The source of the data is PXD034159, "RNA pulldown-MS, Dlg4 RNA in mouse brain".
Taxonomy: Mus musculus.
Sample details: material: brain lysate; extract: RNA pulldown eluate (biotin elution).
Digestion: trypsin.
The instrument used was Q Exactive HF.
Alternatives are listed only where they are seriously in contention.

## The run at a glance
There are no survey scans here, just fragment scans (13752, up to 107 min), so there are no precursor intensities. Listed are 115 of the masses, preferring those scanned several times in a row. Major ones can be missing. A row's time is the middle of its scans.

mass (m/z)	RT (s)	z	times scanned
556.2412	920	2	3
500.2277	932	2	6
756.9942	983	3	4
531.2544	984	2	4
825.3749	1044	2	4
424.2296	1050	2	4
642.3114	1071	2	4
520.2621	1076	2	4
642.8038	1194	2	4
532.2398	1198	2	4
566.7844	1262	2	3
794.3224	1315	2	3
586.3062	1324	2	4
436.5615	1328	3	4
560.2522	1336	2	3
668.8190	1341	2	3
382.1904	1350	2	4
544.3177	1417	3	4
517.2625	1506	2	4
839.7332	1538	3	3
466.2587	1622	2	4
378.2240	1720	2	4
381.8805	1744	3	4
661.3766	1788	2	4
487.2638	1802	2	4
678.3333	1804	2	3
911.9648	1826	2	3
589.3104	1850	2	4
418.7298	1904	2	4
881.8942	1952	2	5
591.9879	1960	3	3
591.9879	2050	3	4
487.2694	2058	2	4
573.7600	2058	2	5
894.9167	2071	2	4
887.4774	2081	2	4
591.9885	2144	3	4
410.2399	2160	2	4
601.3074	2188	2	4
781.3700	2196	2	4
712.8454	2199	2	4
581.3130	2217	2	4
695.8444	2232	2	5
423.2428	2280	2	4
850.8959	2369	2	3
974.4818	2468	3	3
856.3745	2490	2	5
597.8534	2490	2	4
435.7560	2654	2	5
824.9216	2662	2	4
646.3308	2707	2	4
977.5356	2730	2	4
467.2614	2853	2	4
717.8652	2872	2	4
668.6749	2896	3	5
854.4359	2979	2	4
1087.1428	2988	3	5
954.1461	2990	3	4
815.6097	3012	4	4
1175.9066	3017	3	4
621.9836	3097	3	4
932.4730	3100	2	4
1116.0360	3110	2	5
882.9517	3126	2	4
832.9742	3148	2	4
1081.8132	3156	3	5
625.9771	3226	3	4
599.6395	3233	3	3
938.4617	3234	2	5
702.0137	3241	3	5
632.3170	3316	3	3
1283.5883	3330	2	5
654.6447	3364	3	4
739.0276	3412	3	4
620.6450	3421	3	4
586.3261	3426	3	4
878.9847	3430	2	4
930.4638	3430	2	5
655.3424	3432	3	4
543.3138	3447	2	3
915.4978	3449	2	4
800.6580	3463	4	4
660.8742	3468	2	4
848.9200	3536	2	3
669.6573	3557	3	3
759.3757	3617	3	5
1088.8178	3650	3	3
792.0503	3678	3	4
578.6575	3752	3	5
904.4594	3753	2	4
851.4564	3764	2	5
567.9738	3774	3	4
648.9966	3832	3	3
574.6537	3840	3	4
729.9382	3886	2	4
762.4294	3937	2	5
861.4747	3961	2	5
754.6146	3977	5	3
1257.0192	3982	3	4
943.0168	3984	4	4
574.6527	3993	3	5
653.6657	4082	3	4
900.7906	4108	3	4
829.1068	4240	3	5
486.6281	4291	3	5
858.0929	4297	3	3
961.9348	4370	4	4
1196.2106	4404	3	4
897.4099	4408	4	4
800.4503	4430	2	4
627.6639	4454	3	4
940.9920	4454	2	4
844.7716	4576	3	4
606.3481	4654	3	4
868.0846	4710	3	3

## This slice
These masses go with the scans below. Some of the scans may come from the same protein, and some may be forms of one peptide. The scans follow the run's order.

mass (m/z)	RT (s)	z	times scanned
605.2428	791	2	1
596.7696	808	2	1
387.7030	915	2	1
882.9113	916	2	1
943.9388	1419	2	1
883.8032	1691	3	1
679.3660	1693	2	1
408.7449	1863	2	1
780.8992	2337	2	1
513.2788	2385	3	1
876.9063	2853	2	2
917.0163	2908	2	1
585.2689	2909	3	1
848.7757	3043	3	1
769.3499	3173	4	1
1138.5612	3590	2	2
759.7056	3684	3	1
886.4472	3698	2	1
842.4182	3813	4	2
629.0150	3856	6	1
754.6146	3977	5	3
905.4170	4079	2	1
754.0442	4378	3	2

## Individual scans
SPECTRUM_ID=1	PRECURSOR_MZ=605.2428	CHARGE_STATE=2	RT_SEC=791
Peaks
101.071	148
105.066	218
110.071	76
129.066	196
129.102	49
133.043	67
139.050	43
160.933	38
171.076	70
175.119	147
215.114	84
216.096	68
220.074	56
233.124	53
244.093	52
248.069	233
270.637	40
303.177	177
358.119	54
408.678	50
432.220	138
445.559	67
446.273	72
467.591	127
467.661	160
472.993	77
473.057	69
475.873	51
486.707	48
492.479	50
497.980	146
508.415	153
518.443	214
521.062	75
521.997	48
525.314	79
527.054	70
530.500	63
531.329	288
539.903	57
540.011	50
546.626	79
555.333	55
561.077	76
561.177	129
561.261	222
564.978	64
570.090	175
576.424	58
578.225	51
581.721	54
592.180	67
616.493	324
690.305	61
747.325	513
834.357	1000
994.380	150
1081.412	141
Explained peaks:
* 101.07 = a(2)
* 129.07 = b(2)
* 133.04 = immonium C(cam)
* 175.12 = y(1)
* 216.10 = b(3)
* 220.07 = int(SC[+57.0215]-28)
* 248.07 = int(SC[+57.0215])
* 303.18 = y(3)
* 358.12 = b(4)-18
* 408.68 = y(8)-18^2
* 432.22 = y(4)
* 561.26 = y(5)
* 690.31 = y(6)
* 747.33 = y(7)
* 834.36 = y(8)
* 994.38 = y(9)
* 1081.41 = y(10)
Potential peptides:
* GASC[+57.0215]SGEEEGAR, 0.99
Protein: Rab11 family-interacting protein 5 (Rab11fip5, Q8R361)

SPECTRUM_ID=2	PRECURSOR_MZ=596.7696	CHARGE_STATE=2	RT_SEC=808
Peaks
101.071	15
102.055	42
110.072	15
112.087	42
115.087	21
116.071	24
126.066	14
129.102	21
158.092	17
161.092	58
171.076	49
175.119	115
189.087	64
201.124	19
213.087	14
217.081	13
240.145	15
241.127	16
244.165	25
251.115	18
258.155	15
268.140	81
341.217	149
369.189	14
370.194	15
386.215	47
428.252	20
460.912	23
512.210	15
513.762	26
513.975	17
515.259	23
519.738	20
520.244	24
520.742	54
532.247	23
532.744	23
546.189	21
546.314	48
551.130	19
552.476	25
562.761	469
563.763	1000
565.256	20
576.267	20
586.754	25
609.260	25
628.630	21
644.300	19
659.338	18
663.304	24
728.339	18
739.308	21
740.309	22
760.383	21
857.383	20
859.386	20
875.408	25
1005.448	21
Explained peaks:
* 102.06 = immonium E
* 129.10 = y(1)-18
* 161.09 = a(2)
* 171.08 = b(2)-18
* 189.09 = b(2)
* 244.17 = y(2)
* 341.22 = y(3)
* 428.25 = y(4)
* 659.34 = y(7)
* 760.38 = y(8)
* 875.41 = y(9)
Potential peptides:
* TSEDTSSGSPPK, 0.90
Protein: Apoptosis inhibitor 5 (Api5, O35841)

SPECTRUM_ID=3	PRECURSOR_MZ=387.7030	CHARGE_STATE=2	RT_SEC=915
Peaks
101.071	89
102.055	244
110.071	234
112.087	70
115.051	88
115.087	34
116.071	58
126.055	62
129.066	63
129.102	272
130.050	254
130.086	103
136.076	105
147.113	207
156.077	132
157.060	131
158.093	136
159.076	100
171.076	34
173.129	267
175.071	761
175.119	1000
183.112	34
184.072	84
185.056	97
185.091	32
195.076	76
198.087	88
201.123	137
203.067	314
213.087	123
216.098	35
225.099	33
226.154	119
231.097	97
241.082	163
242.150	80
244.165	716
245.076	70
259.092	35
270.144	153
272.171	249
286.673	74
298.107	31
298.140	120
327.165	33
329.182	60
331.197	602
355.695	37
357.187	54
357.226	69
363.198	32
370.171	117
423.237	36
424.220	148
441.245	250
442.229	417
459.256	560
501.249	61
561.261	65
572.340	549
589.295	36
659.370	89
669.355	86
Explained peaks:
* 101.07 = immonium Q
* 129.10 = y(1)-18
* 130.09 = y(1)-17
* 147.11 = y(1)
* 173.13 = int(SI-28)
* 175.07 = a(2)
* 183.11 = int(SI-18)
* 185.06 = b(2)-18
* 185.09 = int(SP)
* 198.09 = int(QS-18)
* 201.12 = int(SI)
* 203.07 = b(2)
* 216.10 = int(QS)
* 226.15 = y(2)-18
* 242.15 = int(IQ)
* 244.17 = y(2)
* 286.67 = y(5)^2
* 298.14 = b(3)-18
* 329.18 = int(SIQ)
* 331.20 = y(3)
* 441.25 = y(4)-18
* 442.23 = y(4)-17
* 459.26 = y(4)
* 572.34 = y(5)
* 659.37 = y(6)
Potential peptides:
* DSIQSPK, 0.99
Protein: Rab11 family-interacting protein 5 (Rab11fip5, Q8R361)

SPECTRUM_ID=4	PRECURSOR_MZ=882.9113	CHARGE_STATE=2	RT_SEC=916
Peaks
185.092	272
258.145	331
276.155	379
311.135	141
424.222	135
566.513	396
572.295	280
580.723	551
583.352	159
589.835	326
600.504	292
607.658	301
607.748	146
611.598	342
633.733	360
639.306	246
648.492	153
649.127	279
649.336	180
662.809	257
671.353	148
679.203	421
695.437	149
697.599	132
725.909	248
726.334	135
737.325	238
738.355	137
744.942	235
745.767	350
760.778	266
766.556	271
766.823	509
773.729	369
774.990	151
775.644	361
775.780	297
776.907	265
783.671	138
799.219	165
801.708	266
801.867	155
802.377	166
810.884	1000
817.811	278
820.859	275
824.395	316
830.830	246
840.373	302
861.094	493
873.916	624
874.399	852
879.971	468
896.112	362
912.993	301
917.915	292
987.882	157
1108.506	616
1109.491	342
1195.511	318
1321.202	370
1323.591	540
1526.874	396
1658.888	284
Explained peaks:
* 258.15 = y(2)-18
* 276.16 = y(2)
* 311.14 = b(4)-18
* 424.22 = b(5)-18
* 639.31 = b(8)-18
* 737.33 = y(7)
* 801.87 = y(16)-18^2
* 802.38 = y(16)-17^2
* 810.88 = y(16)^2
* 873.92 = precursor-18^2
* 874.40 = y(8)
* 1108.51 = y(10)
* 1195.51 = y(11)
* 1323.59 = y(13)
Potential peptides:
* GSPSLGASPHHSSTGEEK, 0.90
Protein: Rab11 family-interacting protein 5 (Rab11fip5, Q8R361)

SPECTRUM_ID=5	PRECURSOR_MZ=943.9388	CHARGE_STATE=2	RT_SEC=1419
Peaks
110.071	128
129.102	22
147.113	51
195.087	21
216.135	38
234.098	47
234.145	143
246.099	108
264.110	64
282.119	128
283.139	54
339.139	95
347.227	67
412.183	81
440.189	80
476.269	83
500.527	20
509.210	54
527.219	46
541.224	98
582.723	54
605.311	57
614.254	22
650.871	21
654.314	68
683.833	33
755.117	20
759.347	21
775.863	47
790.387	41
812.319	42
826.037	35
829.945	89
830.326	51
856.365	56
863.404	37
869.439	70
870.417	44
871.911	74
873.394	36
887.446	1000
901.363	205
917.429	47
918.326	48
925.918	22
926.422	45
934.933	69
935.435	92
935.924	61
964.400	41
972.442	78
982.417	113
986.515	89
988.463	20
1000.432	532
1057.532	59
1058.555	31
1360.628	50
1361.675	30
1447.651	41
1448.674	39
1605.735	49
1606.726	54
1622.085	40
Explained peaks:
* 110.07 = immonium H
* 129.10 = y(1)-18
* 147.11 = y(1)
* 195.09 = int(HG)
* 216.14 = y(2)-18
* 234.15 = y(2)
* 264.11 = b(3)-18
* 282.12 = b(3)
* 283.14 = int(PGQ)
* 339.14 = b(4)
* 347.23 = y(3)
* 412.18 = int(PGQE)
* 440.19 = b(5)
* 476.27 = y(4)
* 509.21 = b(6)-18
* 527.22 = b(6)
* 541.22 = int(PGQEE)
* 605.31 = y(5)
* 614.25 = b(7)
* 790.39 = y(7)
* 812.32 = b(9)-18
* 830.33 = b(9)
* 863.40 = y(17)-17^2
* 869.44 = y(8)-18
* 870.42 = y(8)-17
* 871.91 = y(17)^2
* 887.45 = y(8)
* 901.36 = b(10)
* 934.93 = precursor-18^2
* 935.44 = precursor-17^2
* 972.44 = a(11)
* 982.42 = b(11)-18
* 986.52 = y(9)
* 1000.43 = b(11)
* 1605.74 = y(16)
* 1606.73 = y(16) 13C
Potential peptides:
* GSHGTSSSEAVPGQEELSK, 0.99
Protein: Rab11 family-interacting protein 5 (Rab11fip5, Q8R361)

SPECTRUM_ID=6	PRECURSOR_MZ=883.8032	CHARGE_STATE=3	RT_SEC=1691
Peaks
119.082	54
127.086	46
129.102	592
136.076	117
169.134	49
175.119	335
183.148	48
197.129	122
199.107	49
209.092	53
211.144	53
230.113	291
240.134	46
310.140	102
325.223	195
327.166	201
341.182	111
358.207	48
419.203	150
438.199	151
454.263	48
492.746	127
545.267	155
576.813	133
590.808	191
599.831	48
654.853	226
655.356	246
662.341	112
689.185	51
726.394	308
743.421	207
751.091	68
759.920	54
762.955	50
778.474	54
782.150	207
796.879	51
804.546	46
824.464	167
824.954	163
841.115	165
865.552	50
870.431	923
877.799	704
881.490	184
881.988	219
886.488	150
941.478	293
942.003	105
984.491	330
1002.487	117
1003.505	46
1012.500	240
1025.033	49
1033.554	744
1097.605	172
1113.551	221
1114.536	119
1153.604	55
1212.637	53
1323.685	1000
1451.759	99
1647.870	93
Explained peaks:
* 169.13 = int(PV-28)
* 175.12 = y(1)
* 183.15 = int(PL-28)
* 197.13 = int(PV)
* 199.11 = a(2)
* 209.09 = b(2)-18
* 211.14 = int(PL)
* 230.11 = int(TQ)
* 240.13 = int(AAP)
* 310.14 = b(3)-18
* 325.22 = int(PVK)
* 327.17 = int(PTQ)
* 341.18 = b(6)^2
* 358.21 = int(TQK)
* 419.20 = int(PSPH)
* 438.20 = b(4)-18
* 454.26 = int(PLTAA)
* 492.75 = b(9)-18^2
* 545.27 = y(5)
* 590.81 = b(11)-18^2
* 654.85 = b(12)-18^2
* 655.36 = b(12)-17^2
* 662.34 = y(13)^2
* 726.39 = y(14)^2
* 759.92 = b(14)-18^2
* 824.46 = y(16)^2
* 870.43 = y(8)
* 877.80 = precursor-18^3
* 881.49 = b(17)-18^2
* 881.99 = b(17)-17^2
* 941.48 = y(9)
* 984.49 = b(9)-18
* 1002.49 = b(9)
* 1012.50 = y(10)
* 1025.03 = y(20)-17^2
* 1033.55 = y(20)^2
* 1097.61 = y(21)^2
* 1113.55 = y(11)
* 1323.69 = y(13)
* 1451.76 = y(14)
Potential peptides:
* EPTQKPSPHPVKPLTAAPVEASPDR, 0.99
Protein: Rab11 family-interacting protein 5 (Rab11fip5, Q8R361)

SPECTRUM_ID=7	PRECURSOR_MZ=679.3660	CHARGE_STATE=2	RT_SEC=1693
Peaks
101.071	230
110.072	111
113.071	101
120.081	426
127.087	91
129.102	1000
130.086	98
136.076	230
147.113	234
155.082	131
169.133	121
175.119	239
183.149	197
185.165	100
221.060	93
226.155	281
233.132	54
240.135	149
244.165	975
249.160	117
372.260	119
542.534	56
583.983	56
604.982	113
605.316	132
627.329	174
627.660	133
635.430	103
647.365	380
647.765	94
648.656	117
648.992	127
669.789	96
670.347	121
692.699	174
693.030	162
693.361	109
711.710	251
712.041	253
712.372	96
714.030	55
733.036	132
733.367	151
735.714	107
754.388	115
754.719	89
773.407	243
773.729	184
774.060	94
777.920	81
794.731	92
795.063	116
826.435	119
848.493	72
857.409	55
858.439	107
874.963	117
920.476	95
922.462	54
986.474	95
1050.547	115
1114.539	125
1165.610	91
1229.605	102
Explained peaks:
* 120.08 = immonium F
* 129.10 = y(1)-18
* 130.09 = y(1)-17
* 147.11 = y(1)
* 226.16 = y(2)-18
* 244.17 = y(2)
* 372.26 = y(3)
* 647.37 = precursor-64^2
* 670.35 = precursor-18^2
* 848.49 = y(7)
* 857.41 = b(7)
* 922.46 = b(8)-64
* 986.47 = b(8)
* 1114.54 = b(9)
* 1229.61 = y(10)
Potential peptides:
* KSM[+15.9949]FTFVEKPK, 0.99
Protein: Synaptopodin (Synpo, Q8CC35)

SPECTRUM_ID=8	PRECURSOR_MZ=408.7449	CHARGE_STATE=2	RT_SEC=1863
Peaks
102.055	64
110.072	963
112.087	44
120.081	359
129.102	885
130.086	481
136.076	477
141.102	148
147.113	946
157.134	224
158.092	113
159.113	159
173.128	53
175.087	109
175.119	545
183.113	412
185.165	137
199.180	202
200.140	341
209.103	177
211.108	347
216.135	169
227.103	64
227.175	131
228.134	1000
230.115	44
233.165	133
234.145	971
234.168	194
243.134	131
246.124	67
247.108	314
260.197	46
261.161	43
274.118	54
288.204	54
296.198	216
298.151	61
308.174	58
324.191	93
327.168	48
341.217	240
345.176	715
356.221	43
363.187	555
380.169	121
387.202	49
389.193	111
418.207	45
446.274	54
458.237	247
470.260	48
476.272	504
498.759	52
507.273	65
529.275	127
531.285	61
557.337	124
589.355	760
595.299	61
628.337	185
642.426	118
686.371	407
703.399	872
Explained peaks:
* 102.06 = immonium E
* 129.10 = y(1)-18
* 130.09 = y(1)-17
* 147.11 = y(1)
* 199.18 = int(LL-28)
* 200.14 = a(3)
* 216.14 = y(2)-18
* 227.18 = int(LL)
* 228.13 = b(3)
* 234.15 = y(2)
* 243.13 = int(LE)
* 341.22 = b(4)
* 345.18 = y(3)-18
* 363.19 = y(3)
* 476.27 = y(4)
* 589.36 = y(5)
* 686.37 = y(7)-17
* 703.40 = y(7)
Potential peptides:
* LGGLLESK, 0.95
Protein: Cancer-associated gene 1 protein homolog (Cage1, Q5IR70)

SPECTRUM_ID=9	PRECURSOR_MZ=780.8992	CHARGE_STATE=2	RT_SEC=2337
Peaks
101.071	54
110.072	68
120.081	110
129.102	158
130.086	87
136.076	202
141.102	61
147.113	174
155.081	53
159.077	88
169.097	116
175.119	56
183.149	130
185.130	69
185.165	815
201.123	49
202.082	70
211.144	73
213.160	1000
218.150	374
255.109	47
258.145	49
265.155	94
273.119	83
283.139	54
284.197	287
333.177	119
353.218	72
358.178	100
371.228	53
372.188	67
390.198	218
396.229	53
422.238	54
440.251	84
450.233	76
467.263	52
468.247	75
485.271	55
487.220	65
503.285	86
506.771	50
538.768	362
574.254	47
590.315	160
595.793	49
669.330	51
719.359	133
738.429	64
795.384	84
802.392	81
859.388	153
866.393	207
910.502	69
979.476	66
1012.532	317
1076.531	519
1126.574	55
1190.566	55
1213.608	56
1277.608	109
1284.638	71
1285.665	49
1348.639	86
Explained peaks: none
Potential peptides: no peptide assigned

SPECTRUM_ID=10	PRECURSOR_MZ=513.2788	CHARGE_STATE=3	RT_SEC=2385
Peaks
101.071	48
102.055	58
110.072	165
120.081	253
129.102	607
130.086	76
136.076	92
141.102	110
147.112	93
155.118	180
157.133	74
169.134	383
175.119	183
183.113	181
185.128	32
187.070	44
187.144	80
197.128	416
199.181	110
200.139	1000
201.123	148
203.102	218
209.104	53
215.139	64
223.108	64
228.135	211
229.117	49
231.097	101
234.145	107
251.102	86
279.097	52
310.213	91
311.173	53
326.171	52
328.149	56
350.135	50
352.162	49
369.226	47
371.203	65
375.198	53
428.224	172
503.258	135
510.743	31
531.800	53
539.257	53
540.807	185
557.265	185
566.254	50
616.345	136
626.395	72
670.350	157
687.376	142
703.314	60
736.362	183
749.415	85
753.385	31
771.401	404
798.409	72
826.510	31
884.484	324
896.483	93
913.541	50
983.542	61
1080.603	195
Explained peaks:
* 102.06 = immonium E
* 110.07 = immonium H
* 129.10 = y(1)-18
* 130.09 = y(1)-17
* 147.11 = y(1)
* 169.13 = int(PV-28)
* 187.07 = int(EG)
* 187.14 = int(IT-28)
* 197.13 = int(PV)
* 200.14 = a(2)
* 203.10 = int(TE-28)
* 215.14 = int(IT)
* 228.14 = b(2)
* 231.10 = int(TE)
* 234.15 = y(2)
* 310.21 = int(PVI)
* 311.17 = b(3)-18
* 326.17 = int(EPV)
* 328.15 = int(TEP)
* 371.20 = y(3)
* 428.22 = y(4)
* 531.80 = y(10)-18^2
* 539.26 = y(5)-18
* 540.81 = y(10)^2
* 557.27 = y(5)
* 670.35 = y(6)
* 749.42 = b(7)-18
* 753.39 = y(7)-18
* 771.40 = y(7)
* 884.48 = y(8)
* 983.54 = y(9)
* 1080.60 = y(10)
Potential peptides:
* NITEPVITLEGHSK, 0.99
Protein: Coronin-6 (Coro6, Q920M5)
Probably co-isolated: HALVEADIAIQAER [z=3] - y(1) 175.12, b(2) 209.10, y(3) 375.20, y(4) 503.26, y(6) 687.38, b(7) 736.36

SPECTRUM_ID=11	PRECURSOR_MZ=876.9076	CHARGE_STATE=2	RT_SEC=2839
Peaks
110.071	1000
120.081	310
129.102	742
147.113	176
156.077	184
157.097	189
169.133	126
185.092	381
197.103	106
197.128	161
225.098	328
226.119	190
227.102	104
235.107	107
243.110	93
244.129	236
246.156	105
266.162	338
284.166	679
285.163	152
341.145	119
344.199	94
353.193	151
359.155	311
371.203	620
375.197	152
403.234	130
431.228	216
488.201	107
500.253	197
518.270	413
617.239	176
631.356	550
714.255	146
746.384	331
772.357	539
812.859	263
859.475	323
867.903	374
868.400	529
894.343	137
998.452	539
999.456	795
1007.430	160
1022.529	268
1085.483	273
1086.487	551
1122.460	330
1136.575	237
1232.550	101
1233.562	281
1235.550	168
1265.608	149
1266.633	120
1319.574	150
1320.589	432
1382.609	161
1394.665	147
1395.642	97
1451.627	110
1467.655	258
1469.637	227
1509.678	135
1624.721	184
Explained peaks:
* 110.07 = immonium H
* 120.08 = immonium F
* 129.10 = y(1)-18
* 147.11 = y(1)
* 197.10 = int(SH-28)
* 225.10 = int(SH)
* 226.12 = b(2)-18
* 227.10 = b(2)-17
* 235.11 = int(FS)
* 244.13 = b(2)
* 266.16 = y(2)-18
* 284.17 = y(2)
* 341.15 = b(3)-18
* 353.19 = y(3)-18
* 359.16 = b(3)
* 371.20 = y(3)
* 488.20 = b(4)
* 500.25 = y(4)-18
* 518.27 = y(4)
* 617.24 = b(5)
* 631.36 = y(5)
* 714.26 = b(6)-17
* 746.38 = y(6)
* 812.86 = y(13)^2
* 859.48 = y(7)
* 867.90 = precursor-18^2
* 868.40 = precursor-17^2
* 894.34 = b(7)
* 1007.43 = b(8)
* 1022.53 = y(8)
* 1122.46 = b(9)
* 1136.58 = y(9)
* 1235.55 = b(10)
* 1265.61 = y(10)
* 1382.61 = b(11)
* 1394.67 = y(11)
* 1451.63 = b(12)-18
* 1469.64 = b(12)
* 1509.68 = y(12)
* 1624.72 = y(13)
Potential peptides:
* KDDEENYLDLFSHK, 0.99
Protein: KH domain-containing, RNA-binding, signal transduction-associated protein 1 (Khdrbs1, Q60749)
Probably co-isolated: SPVFSFSPEPGAGDEAR [z=2] - b(2) 185.09, y(2) 246.16, y(3) 375.20, b(4) 431.23, y(8) 772.36, y(10) 998.45, y(11) 1085.48, y(12) 1232.55

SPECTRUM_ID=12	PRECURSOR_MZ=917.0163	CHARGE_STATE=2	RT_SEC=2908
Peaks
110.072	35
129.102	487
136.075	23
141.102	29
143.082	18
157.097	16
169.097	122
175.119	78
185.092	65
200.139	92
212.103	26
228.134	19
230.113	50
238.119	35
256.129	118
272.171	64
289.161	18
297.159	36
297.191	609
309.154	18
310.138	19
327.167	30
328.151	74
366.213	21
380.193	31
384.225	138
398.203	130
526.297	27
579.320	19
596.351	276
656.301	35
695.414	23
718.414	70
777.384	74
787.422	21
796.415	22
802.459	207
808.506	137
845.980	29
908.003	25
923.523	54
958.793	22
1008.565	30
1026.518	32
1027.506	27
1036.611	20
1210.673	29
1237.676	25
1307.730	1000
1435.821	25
Explained peaks:
* 141.10 = int(PA-28)
* 143.08 = b(2)
* 157.10 = int(SP-28)
* 169.10 = int(PA)
* 175.12 = y(1)
* 185.09 = int(SP)
* 200.14 = int(AK)
* 212.10 = b(3)-18
* 228.13 = int(NL)
* 230.11 = b(3)
* 238.12 = int(ASP-18)
* 256.13 = int(ASP)
* 272.17 = y(2)
* 297.19 = int(PAK)
* 309.15 = b(4)-18
* 327.17 = b(4)
* 380.19 = b(5)-18
* 384.23 = int(SPAK)
* 398.20 = b(5)
* 526.30 = b(6)
* 579.32 = y(5)-17
* 596.35 = y(5)
* 695.41 = y(6)
* 718.41 = y(13)^2
* 802.46 = y(15)^2
* 808.51 = y(7)
* 845.98 = y(16)^2
* 908.00 = precursor-18^2
* 923.52 = y(8)
* 1036.61 = y(9)
* 1210.67 = y(11)
* 1237.68 = b(13)
* 1307.73 = y(12)
* 1435.82 = y(13)
Potential peptides:
* AASPAKPSSLDLVPNLPR, 0.99
Protein: Synaptopodin (Synpo, Q8CC35)

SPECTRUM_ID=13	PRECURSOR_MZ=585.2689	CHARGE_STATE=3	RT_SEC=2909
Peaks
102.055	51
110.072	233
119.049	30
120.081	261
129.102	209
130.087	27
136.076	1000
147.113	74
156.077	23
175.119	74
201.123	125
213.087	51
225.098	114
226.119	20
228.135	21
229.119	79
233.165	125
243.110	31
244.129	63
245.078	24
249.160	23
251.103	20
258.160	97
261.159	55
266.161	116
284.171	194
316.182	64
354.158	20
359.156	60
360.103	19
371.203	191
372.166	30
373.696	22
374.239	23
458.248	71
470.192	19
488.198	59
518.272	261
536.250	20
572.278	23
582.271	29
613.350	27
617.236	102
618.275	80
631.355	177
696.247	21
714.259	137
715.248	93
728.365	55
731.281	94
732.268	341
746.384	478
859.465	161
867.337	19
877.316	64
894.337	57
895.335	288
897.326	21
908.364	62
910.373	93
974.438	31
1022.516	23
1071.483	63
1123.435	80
Relative to scan 11, the neutral mass is about 0.98 Da heavier. Shared peaks include that scan's b(5), y(1), y(2), y(3), y(4), y(5), y(6) and y(7). Shifted by that mass: scan 11's b(7) to 895.34, b(9) to 1123.44.
Explained peaks:
* 102.06 = immonium E
* 110.07 = immonium H
* 120.08 = immonium F
* 129.10 = y(1)-18
* 130.09 = y(1)-17
* 136.08 = immonium Y
* 147.11 = y(1)
* 201.12 = int(LD-28)
* 225.10 = int(SH)
* 226.12 = b(2)-18
* 229.12 = int(LD)
* 233.17 = int(LF-28)
* 244.13 = b(2)
* 245.08 = int(DE)
* 261.16 = int(LF)
* 266.16 = y(2)-18
* 284.17 = y(2)
* 316.18 = y(5)^2
* 354.16 = int(FSH-18)
* 359.16 = b(3)
* 360.10 = int(DDE)
* 371.20 = y(3)
* 372.17 = int(FSH)
* 373.70 = y(6)^2
* 470.19 = b(4)-18
* 488.20 = b(4)
* 518.27 = y(4)
* 613.35 = y(5)-18
* 617.24 = b(5)
* 631.36 = y(5)
* 714.26 = b(6)-18
* 715.25 = b(6)-17
* 728.37 = y(6)-18
* 732.27 = b(6)
* 746.38 = y(6)
* 859.47 = y(7)
* 867.34 = a(7)
* 877.32 = b(7)-18
* 895.34 = b(7)
* 1123.44 = b(9)
Potential peptides:
* KDDEEN[+0.9840]YLDLFSHK, 0.98
Protein: KH domain-containing, RNA-binding, signal transduction-associated protein 1 (Khdrbs1, Q60749)

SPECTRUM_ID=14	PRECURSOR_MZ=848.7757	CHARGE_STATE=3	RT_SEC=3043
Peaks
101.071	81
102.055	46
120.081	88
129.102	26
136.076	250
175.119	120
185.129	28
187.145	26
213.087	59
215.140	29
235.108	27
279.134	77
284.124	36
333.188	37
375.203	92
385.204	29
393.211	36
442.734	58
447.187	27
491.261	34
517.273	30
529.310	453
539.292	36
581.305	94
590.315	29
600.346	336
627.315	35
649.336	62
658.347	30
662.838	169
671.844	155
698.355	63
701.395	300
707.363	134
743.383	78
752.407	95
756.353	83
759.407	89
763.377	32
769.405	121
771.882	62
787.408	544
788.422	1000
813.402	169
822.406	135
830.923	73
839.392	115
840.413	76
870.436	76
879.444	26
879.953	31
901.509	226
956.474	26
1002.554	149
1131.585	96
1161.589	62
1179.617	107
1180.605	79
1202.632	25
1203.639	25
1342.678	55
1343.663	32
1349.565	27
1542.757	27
Explained peaks:
* 102.06 = immonium E
* 120.08 = immonium F
* 136.08 = immonium Y
* 175.12 = y(1)
* 187.15 = int(TL-28)
* 215.14 = int(TL)
* 235.11 = int(YA)
* 333.19 = y(3)
* 385.20 = b(7)-18^2
* 393.21 = int(TPPP)
* 442.73 = b(8)^2
* 491.26 = b(9)^2
* 529.31 = y(5)
* 539.29 = b(5)
* 581.31 = b(11)-18^2
* 590.32 = b(11)^2
* 600.35 = y(6)
* 627.32 = int(PPPTYA)
* 662.84 = b(12)-18^2
* 671.84 = b(12)^2
* 698.36 = b(13)-18^2
* 701.40 = y(7)
* 707.36 = b(13)^2
* 763.38 = b(14)-17^2
* 769.41 = b(7)-18
* 771.88 = b(14)^2
* 787.41 = b(7)
* 788.42 = y(8)
* 813.40 = b(15)-18^2
* 822.41 = b(15)^2
* 830.92 = y(16)^2
* 870.44 = b(16)-17^2
* 901.51 = y(9)
* 1002.55 = y(10)
* 1179.62 = b(11)
* 1202.63 = y(12)
* 1203.64 = y(12) 13C
* 1342.68 = b(12)
* 1542.76 = b(14)
Potential peptides:
* RPLGN[+0.9840]FTPPPTYAETLSTAPVASR, 0.95
Protein: Synaptopodin (Synpo, Q8CC35)

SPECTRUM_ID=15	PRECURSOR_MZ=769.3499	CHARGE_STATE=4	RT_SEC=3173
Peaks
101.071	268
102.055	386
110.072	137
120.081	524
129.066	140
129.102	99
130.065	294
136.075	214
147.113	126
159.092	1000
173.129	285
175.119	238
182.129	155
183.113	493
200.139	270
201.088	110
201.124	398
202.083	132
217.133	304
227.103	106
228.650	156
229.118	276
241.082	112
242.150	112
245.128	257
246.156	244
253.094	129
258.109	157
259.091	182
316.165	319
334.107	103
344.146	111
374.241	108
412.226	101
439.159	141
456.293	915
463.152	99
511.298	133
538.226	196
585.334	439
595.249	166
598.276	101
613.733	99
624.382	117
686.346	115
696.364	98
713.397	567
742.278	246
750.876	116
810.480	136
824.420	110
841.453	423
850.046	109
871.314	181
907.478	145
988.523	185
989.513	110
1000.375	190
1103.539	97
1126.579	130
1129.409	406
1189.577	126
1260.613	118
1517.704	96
Explained peaks:
* 101.07 = immonium Q
* 102.06 = immonium E
* 110.07 = immonium H
* 120.08 = immonium F
* 129.07 = int(GA)
* 175.12 = y(1)
* 201.09 = int(AE)
* 201.12 = int(EV-28)
* 202.08 = int(SN)
* 217.13 = int(PF-28)
* 227.10 = int(EP)
* 228.65 = y(4)^2
* 229.12 = int(EV)
* 241.08 = int(EE-18)
* 242.15 = int(ALG)
* 245.13 = int(PF)
* 246.16 = y(2)
* 253.09 = b(2)
* 258.11 = int(QE)
* 259.09 = int(EE)
* 316.17 = int(PFA)
* 334.11 = int(GM[+15.9949]E)
* 412.23 = y(7)-18^2
* 439.16 = b(4)
* 456.29 = y(4)
* 463.15 = int(GM[+15.9949]EE)
* 538.23 = b(5)
* 585.33 = y(5)
* 595.25 = b(6)
* 613.73 = b(11)^2
* 686.35 = y(12)-18^2
* 696.36 = y(6)-17
* 713.40 = y(6)
* 742.28 = b(7)
* 824.42 = y(7)-17
* 841.45 = y(7)
* 871.31 = b(8)
* 988.52 = y(8)
* 1000.38 = b(9)
* 1129.41 = b(10)
Potential peptides:
* DHGEVGM[+15.9949]EEEPFALGAEASNFQQEPIAR, 0.99
Protein: Synaptopodin (Synpo, Q8CC35)

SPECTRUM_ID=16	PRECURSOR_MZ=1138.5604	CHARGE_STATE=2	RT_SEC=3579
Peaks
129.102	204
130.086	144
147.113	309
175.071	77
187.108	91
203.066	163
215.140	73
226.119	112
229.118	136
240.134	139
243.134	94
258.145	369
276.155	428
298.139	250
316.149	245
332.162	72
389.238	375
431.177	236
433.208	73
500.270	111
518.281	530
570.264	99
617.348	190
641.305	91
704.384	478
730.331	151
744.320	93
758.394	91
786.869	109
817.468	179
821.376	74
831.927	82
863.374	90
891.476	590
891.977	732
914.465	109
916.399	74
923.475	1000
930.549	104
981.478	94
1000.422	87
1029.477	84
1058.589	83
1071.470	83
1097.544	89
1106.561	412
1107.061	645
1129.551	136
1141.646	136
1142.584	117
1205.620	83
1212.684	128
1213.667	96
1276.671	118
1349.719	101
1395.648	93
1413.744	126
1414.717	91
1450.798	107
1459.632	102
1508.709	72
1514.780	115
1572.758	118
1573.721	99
Explained peaks:
* 129.10 = y(1)-18
* 130.09 = y(1)-17
* 147.11 = y(1)
* 175.07 = a(2)
* 187.11 = int(SV)
* 203.07 = b(2)
* 215.14 = int(EI-28)
* 229.12 = int(LD)
* 243.13 = int(EI)
* 258.15 = y(2)-18
* 276.16 = y(2)
* 298.14 = b(3)-18
* 316.15 = b(3)
* 332.16 = int(PSF)
* 389.24 = y(3)
* 431.18 = b(4)
* 433.21 = int(PSFT)
* 500.27 = y(4)-18
* 518.28 = y(4)
* 570.26 = int(PSFTH)
* 617.35 = y(5)
* 641.31 = int(PSFTHA)
* 704.38 = y(6)
* 730.33 = b(13)^2
* 744.32 = b(7)-18
* 786.87 = b(14)^2
* 817.47 = y(7)
* 821.38 = b(15)-18^2
* 863.37 = b(8)
* 891.48 = y(16)-64^2
* 891.98 = y(16)-64^2 13C
* 914.47 = y(16)-18^2
* 923.48 = y(16)^2
* 930.55 = y(8)
* 1000.42 = b(9)
* 1071.47 = b(10)
* 1106.56 = precursor-64^2
* 1107.06 = precursor-64^2 13C
* 1129.55 = precursor-18^2
* 1141.65 = y(10)-64
* 1212.68 = y(11)-64
* 1276.67 = y(11)
* 1395.65 = b(13)-64
* 1413.74 = y(12)
* 1459.63 = b(13)
* 1514.78 = y(13)
Potential peptides:
* DSLDPSFTHAM[+15.9949]QLLSVEIEK, 0.99
Protein: KH domain-containing, RNA-binding, signal transduction-associated protein 1 (Khdrbs1, Q60749)

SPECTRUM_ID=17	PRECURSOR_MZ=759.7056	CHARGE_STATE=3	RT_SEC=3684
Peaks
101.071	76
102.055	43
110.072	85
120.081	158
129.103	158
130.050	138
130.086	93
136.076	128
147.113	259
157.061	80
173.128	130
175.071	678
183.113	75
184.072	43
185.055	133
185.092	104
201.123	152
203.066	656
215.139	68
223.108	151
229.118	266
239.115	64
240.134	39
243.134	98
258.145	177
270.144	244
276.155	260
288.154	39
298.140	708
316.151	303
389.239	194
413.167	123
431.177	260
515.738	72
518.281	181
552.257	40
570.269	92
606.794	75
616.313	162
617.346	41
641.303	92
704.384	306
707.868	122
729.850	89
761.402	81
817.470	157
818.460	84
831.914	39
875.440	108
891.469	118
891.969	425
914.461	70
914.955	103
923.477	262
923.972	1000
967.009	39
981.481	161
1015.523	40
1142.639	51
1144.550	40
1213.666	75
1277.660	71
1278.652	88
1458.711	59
Against scan 16, the neutral mass is about 0.99 Da heavier. The peaks in common include that scan's b(4), y(1), y(2), y(3), y(4), y(5), y(6) and y(7). Shifted by that mass, divided by the ion's charge: that scan's y(11) to 1277.66, y(16)^2 to 923.97.
Explained peaks:
* 102.06 = immonium E
* 110.07 = immonium H
* 120.08 = immonium F
* 129.10 = y(1)-18
* 130.09 = y(1)-17
* 147.11 = y(1)
* 173.13 = int(SL-28)
* 175.07 = a(2)
* 183.11 = int(SL-18)
* 185.06 = b(2)-18
* 185.09 = int(PS)
* 201.12 = int(SL)
* 203.07 = b(2)
* 215.14 = int(Q[+0.9840]L-28)
* 229.12 = int(LD)
* 239.12 = int(TH)
* 243.13 = int(Q[+0.9840]L)
* 258.15 = y(2)-18
* 276.16 = y(2)
* 288.15 = a(3)
* 298.14 = b(3)-18
* 316.15 = b(3)
* 389.24 = y(3)
* 413.17 = b(4)-18
* 431.18 = b(4)
* 518.28 = y(4)
* 570.27 = int(PSFTH)
* 617.35 = y(5)
* 641.30 = int(PSFTHA)
* 704.38 = y(6)
* 707.87 = y(12)^2
* 817.47 = y(7)
* 875.44 = y(15)^2
* 891.97 = y(16)-64^2
* 914.96 = y(16)-18^2
* 923.97 = y(16)^2
* 981.48 = y(17)^2
* 1213.67 = y(11)-64
* 1277.66 = y(11)
* 1278.65 = y(11) 13C
Potential peptides:
* DSLDPSFTHAM[+15.9949]Q[+0.9840]LLSVEIEK, 0.95
Protein: KH domain-containing, RNA-binding, signal transduction-associated protein 1 (Khdrbs1, Q60749)

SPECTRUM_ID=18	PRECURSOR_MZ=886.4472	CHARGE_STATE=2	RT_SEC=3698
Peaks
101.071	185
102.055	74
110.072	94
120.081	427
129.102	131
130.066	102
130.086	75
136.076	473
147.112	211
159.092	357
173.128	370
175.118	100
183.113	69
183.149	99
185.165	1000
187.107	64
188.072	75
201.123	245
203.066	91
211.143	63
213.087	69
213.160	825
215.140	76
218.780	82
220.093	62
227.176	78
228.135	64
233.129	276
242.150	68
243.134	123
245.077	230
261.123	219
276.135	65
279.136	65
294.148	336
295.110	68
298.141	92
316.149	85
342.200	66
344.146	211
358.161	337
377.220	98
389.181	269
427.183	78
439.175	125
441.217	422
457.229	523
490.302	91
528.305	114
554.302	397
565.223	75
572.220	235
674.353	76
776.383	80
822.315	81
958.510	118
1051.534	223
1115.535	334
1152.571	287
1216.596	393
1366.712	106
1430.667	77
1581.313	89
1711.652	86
Explained peaks:
* 102.06 = immonium E
* 120.08 = immonium F
* 129.10 = y(1)-18
* 130.09 = y(1)-17
* 147.11 = y(1)
* 173.13 = int(VT-28)
* 183.11 = int(VT-18)
* 185.17 = a(2)
* 201.12 = int(VT)
* 213.16 = b(2)
* 215.14 = int(LE-28)
* 243.13 = int(LE)
* 245.08 = int(ED)
* 276.14 = y(2)-18
* 294.15 = y(2)
* 295.11 = int(FM[+15.9949])
* 298.14 = int(DVT-18)
* 316.15 = int(DVT)
* 342.20 = b(3)
* 344.15 = int(EDV)
* 358.16 = int(LED)
* 377.22 = y(3)-64
* 441.22 = y(3)
* 457.23 = b(4)
* 490.30 = y(4)-64
* 554.30 = y(4)
* 1115.54 = y(9)
* 1216.60 = y(10)
* 1430.67 = y(12)
Potential peptides:
* VLEDVTGEEFVLFM[+15.9949]K, 0.99
Protein: Apoptosis inhibitor 5 (Api5, O35841)

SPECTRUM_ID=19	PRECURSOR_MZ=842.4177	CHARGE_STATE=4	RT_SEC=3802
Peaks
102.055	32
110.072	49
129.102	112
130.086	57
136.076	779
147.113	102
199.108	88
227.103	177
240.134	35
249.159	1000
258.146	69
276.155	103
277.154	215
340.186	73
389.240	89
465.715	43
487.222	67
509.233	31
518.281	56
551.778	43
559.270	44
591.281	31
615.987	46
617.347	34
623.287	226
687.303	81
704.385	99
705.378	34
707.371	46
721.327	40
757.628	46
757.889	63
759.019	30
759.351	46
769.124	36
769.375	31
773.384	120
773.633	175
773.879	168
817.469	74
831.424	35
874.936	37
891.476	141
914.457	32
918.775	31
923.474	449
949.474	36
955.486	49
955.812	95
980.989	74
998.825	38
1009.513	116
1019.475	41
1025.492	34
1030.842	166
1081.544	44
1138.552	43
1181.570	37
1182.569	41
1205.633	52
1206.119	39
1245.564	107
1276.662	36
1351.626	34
Relative to scan 16, this peptide measures about 1090.54 Da heavier. The peaks in common include scan 16's y(2), y(3), y(4), y(5), y(6), y(7), y(11) and y(16)^2.
Explained peaks:
* 102.06 = immonium E
* 110.07 = immonium H
* 129.10 = y(1)-18
* 130.09 = y(1)-17
* 136.08 = immonium Y
* 147.11 = y(1)
* 199.11 = int(PE-28)
* 227.10 = int(PE)
* 249.16 = a(2)
* 258.15 = y(2)-18
* 276.16 = y(2)
* 277.15 = b(2)
* 340.19 = int(LPE)
* 389.24 = y(3)
* 487.22 = int(PELM[+15.9949])
* 518.28 = y(4)
* 615.99 = y(16)^3
* 617.35 = y(5)
* 687.30 = int(PELM[+15.9949]AE)
* 704.39 = y(6)
* 707.37 = y(12)^2
* 757.89 = y(13)^2
* 773.38 = y(27)^4
* 773.63 = y(27)^4 13C
* 773.88 = y(27)^4 13C2
* 817.47 = y(7)
* 831.42 = y(14)^2
* 874.94 = y(15)^2
* 891.48 = y(16)-64^2
* 914.46 = y(16)-18^2
* 923.47 = y(16)^2
* 955.49 = y(25)^3
* 955.81 = y(25)^3 13C
* 980.99 = y(17)^2
* 1030.84 = y(27)^3
* 1138.55 = y(20)^2
* 1205.63 = y(10)
* 1276.66 = y(11)
Potential peptides:
* YLPELM[+15.9949]AEKDSLDPSFTHAM[+15.9949]QLLSVEIEK, 0.99
Protein: KH domain-containing, RNA-binding, signal transduction-associated protein 1 (Khdrbs1, Q60749)

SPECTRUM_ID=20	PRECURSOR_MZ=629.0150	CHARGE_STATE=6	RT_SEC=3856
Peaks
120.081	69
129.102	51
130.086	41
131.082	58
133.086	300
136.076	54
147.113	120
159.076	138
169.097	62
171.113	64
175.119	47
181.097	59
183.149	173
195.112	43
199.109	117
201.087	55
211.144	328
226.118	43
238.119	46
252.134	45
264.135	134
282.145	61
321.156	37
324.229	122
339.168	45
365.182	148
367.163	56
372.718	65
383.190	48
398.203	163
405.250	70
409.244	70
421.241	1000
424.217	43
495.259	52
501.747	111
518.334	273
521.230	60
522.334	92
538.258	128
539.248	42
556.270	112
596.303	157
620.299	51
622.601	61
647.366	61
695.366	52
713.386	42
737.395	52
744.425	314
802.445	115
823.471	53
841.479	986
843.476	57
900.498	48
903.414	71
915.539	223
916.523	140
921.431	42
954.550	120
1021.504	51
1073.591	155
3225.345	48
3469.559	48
Explained peaks:
* 129.10 = y(1)-18
* 130.09 = y(1)-17
* 131.08 = a(2)
* 147.11 = y(1)
* 159.08 = b(2)
* 169.10 = int(PA)
* 171.11 = int(AV)
* 181.10 = int(TP-18)
* 183.15 = int(PL-28)
* 195.11 = int(PP)
* 199.11 = int(TP)
* 211.14 = int(PL)
* 226.12 = int(QP)
* 238.12 = b(3)-18
* 252.13 = int(PGP)
* 264.14 = int(PPS-18)
* 282.15 = int(PPS)
* 324.23 = int(PLL)
* 367.16 = int(PGPD)
* 372.72 = y(8)^2
* 383.19 = int(PPST)
* 398.20 = int(PATQ)
* 405.25 = int(PPPL)
* 409.24 = int(PTPL)
* 421.24 = y(9)^2
* 424.22 = int(TQPP)
* 518.33 = int(PPPLL)
* 538.26 = b(6)-18
* 539.25 = b(6)-17
* 556.27 = b(6)
* 647.37 = y(7)
* 744.43 = y(8)
* 823.47 = y(9)-18
* 841.48 = y(9)
* 954.55 = y(10)
* 1073.59 = b(11)
Potential peptides:
* ASPATQPPPLLPPSTPGPDATVVGSAPTPLLPPSATAAVK, 0.60
Protein: KH domain-containing, RNA-binding, signal transduction-associated protein 1 (Khdrbs1, Q60749), if the peptide is right

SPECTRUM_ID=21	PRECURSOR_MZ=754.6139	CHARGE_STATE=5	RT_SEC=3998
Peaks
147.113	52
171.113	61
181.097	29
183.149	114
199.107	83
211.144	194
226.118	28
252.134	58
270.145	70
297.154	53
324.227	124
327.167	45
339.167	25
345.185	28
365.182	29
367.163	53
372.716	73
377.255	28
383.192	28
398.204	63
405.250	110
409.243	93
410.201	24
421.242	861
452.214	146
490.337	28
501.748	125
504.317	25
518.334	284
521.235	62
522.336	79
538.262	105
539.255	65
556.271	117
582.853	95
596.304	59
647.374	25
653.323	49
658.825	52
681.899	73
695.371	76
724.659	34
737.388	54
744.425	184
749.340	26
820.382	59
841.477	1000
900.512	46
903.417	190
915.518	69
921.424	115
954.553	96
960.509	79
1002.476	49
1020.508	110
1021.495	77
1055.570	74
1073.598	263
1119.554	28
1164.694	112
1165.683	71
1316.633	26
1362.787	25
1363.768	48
Explained peaks:
* 147.11 = y(1)
* 171.11 = int(AV)
* 181.10 = int(TP-18)
* 183.15 = int(PL-28)
* 199.11 = int(TP)
* 211.14 = int(PL)
* 226.12 = int(QP)
* 252.13 = int(PGP)
* 270.15 = int(PAT)
* 324.23 = int(PLL)
* 327.17 = b(4)
* 367.16 = int(PGPD)
* 372.72 = y(8)^2
* 383.19 = int(PPST)
* 398.20 = int(PATQ)
* 405.25 = int(PPPL)
* 409.24 = int(PTPL)
* 410.20 = b(5)-18
* 421.24 = y(9)^2
* 518.33 = int(PPPLL)
* 538.26 = b(6)-18
* 556.27 = b(6)
* 582.85 = y(12)^2
* 647.37 = y(7)
* 653.32 = b(7)
* 681.90 = y(14)^2
* 744.43 = y(8)
* 841.48 = y(9)
* 954.55 = y(10)
* 960.51 = b(10)
* 1073.60 = b(11)
* 1164.69 = y(12)
* 1362.79 = y(14)
Potential peptides:
* ASPATQPPPLLPPSTPGPDATVVGSAPTPLLPPSATAAVK, 0.90
Protein: KH domain-containing, RNA-binding, signal transduction-associated protein 1 (Khdrbs1, Q60749)

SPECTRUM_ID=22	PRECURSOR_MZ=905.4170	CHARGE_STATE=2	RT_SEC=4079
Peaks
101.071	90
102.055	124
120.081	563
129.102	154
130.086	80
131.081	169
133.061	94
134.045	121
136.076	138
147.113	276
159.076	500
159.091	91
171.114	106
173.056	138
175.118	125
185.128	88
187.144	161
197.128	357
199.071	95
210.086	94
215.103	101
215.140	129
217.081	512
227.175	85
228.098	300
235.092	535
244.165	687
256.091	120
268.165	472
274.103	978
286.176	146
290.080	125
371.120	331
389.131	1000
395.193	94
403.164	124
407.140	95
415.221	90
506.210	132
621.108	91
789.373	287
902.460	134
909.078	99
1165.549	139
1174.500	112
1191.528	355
Explained peaks:
* 102.06 = immonium E
* 131.08 = int(GT-28)
* 134.05 = y(1)
* 159.08 = int(GT)
* 173.06 = int(DG)
* 185.13 = int(AL)
* 187.14 = a(2)
* 197.13 = b(2)-18
* 215.10 = int(VD)
* 215.14 = b(2)
* 217.08 = y(2)-18
* 235.09 = y(2)
* 268.17 = b(3)-18
* 274.10 = y(3)-18
* 286.18 = b(3)
* 290.08 = int(C[+57.0215]E)
* 389.13 = y(4)-18
* 403.16 = int(LC[+57.0215]E)
* 407.14 = y(4)
* 506.21 = y(5)
* 789.37 = b(7)
* 902.46 = b(8)
* 1174.50 = b(10)-17
* 1191.53 = b(10)
Potential peptides:
* ITALENM[+15.9949]LC[+57.0215]ELVDGTD, 0.99
Protein: Coronin-6 (Coro6, Q920M5)

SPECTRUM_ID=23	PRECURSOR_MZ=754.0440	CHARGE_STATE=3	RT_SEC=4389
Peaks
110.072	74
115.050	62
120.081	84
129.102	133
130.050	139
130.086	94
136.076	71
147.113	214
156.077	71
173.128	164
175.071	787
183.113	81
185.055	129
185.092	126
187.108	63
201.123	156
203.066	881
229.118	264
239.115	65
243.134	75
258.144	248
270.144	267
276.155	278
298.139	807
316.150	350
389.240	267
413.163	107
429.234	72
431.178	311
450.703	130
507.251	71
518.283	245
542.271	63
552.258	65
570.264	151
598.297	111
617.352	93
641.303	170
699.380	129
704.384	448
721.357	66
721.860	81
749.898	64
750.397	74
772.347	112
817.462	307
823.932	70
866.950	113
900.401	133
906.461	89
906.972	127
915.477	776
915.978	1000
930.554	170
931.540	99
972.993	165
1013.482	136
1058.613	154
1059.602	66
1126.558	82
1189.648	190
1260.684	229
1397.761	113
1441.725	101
Relative to scan 16, this peptide measures about 16.00 Da lighter. Recurring here: that scan's y(1), y(2), y(3), y(4), y(5), y(6), y(7) and y(8). Moved by the same mass, divided by the ion's charge: scan 16's y(11) to 1260.68, y(12) to 1397.76, y(16)^2 to 915.48.
Explained peaks:
* 110.07 = immonium H
* 120.08 = immonium F
* 129.10 = y(1)-18
* 130.09 = y(1)-17
* 147.11 = y(1)
* 173.13 = int(SL-28)
* 175.07 = a(2)
* 183.11 = int(SL-18)
* 185.06 = b(2)-18
* 185.09 = int(PS)
* 187.11 = int(SV)
* 201.12 = int(SL)
* 203.07 = b(2)
* 229.12 = int(LD)
* 239.12 = int(TH)
* 243.13 = int(EI)
* 258.14 = y(2)-18
* 276.16 = y(2)
* 298.14 = b(3)-18
* 316.15 = b(3)
* 389.24 = y(3)
* 413.16 = b(4)-18
* 429.23 = int(LSVE)
* 431.18 = b(4)
* 518.28 = y(4)
* 570.26 = int(PSFTH)
* 617.35 = y(5)
* 641.30 = int(PSFTHA)
* 699.38 = y(12)^2
* 704.38 = y(6)
* 749.90 = y(13)^2
* 750.40 = y(13)^2 13C
* 817.46 = y(7)
* 866.95 = y(15)^2
* 906.46 = y(16)-18^2
* 906.97 = y(16)-17^2
* 915.48 = y(16)^2
* 915.98 = y(16)^2 13C
* 930.55 = y(8)
* 972.99 = y(17)^2
* 1058.61 = y(9)
* 1189.65 = y(10)
* 1260.68 = y(11)
* 1397.76 = y(12)
Potential peptides:
* DSLDPSFTHAMQLLSVEIEK, 0.99
Protein: KH domain-containing, RNA-binding, signal transduction-associated protein 1 (Khdrbs1, Q60749)

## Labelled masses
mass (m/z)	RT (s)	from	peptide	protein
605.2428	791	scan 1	GASC[+57.0215]SGEEEGAR	Rab11fip5
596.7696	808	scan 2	TSEDTSSGSPPK	Api5
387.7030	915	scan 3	DSIQSPK	Rab11fip5
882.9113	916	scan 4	GSPSLGASPHHSSTGEEK	Rab11fip5
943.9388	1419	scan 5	GSHGTSSSEAVPGQEELSK	Rab11fip5
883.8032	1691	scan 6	EPTQKPSPHPVKPLTAAPVEASPDR	Rab11fip5
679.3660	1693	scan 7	KSM[+15.9949]FTFVEKPK	Synpo
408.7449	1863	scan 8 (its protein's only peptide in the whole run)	LGGLLESK	Cage1 (rests on one peptide)
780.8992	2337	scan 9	unlabelled	-
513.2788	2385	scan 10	NITEPVITLEGHSK	Coro6
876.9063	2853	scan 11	KDDEENYLDLFSHK	Khdrbs1
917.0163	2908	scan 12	AASPAKPSSLDLVPNLPR	Synpo
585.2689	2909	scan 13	KDDEEN[+0.9840]YLDLFSHK	Khdrbs1
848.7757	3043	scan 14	RPLGN[+0.9840]FTPPPTYAETLSTAPVASR	Synpo
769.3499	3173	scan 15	DHGEVGM[+15.9949]EEEPFALGAEASNFQQEPIAR	Synpo
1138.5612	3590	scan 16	DSLDPSFTHAM[+15.9949]QLLSVEIEK	Khdrbs1
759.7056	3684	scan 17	DSLDPSFTHAM[+15.9949]Q[+0.9840]LLSVEIEK	Khdrbs1
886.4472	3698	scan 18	VLEDVTGEEFVLFM[+15.9949]K	Api5
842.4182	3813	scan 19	YLPELM[+15.9949]AEKDSLDPSFTHAM[+15.9949]QLLSVEIEK	Khdrbs1
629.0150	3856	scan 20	ASPATQPPPLLPPSTPGPDATVVGSAPTPLLPPSATAAVK (uncertain)	Khdrbs1, if the peptide is right
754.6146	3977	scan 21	ASPATQPPPLLPPSTPGPDATVVGSAPTPLLPPSATAAVK	Khdrbs1
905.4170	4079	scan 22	ITALENM[+15.9949]LC[+57.0215]ELVDGTD	Coro6
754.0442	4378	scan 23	DSLDPSFTHAMQLLSVEIEK	Khdrbs1

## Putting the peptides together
- Scans 1, 3, 4, 5 and 6: 5 peptides of Rab11 family-interacting protein 5 (Rab11fip5, Q8R361). These scans cover residues 292-298, 390-408, 412-423, 479-496 and 509-533 of its 645 residues.
- Scans 2 and 18: 2 peptides of Apoptosis inhibitor 5 (Api5, O35841). These scans cover residues 182-196 and 456-467 of its 504 residues.
- Scans 7, 12, 14 and 15: 4 peptides of Synaptopodin (Synpo, Q8CC35). These scans cover residues 541-564, 609-619, 641-668 and 831-848 of its 929 residues.
- Scans 10 and 22: 2 peptides of Coronin-6 (Coro6, Q920M5). These scans cover residues 119-132 and 456-471 of its 471 residues.
- Scans 11, 13, 16, 17, 19, 21 and 23: 4 peptides of KH domain-containing, RNA-binding, signal transduction-associated protein 1 (Khdrbs1, Q60749). These scans cover residues 57-96, 103-131 and 139-152 of its 443 residues. Scan 20 may belong here too.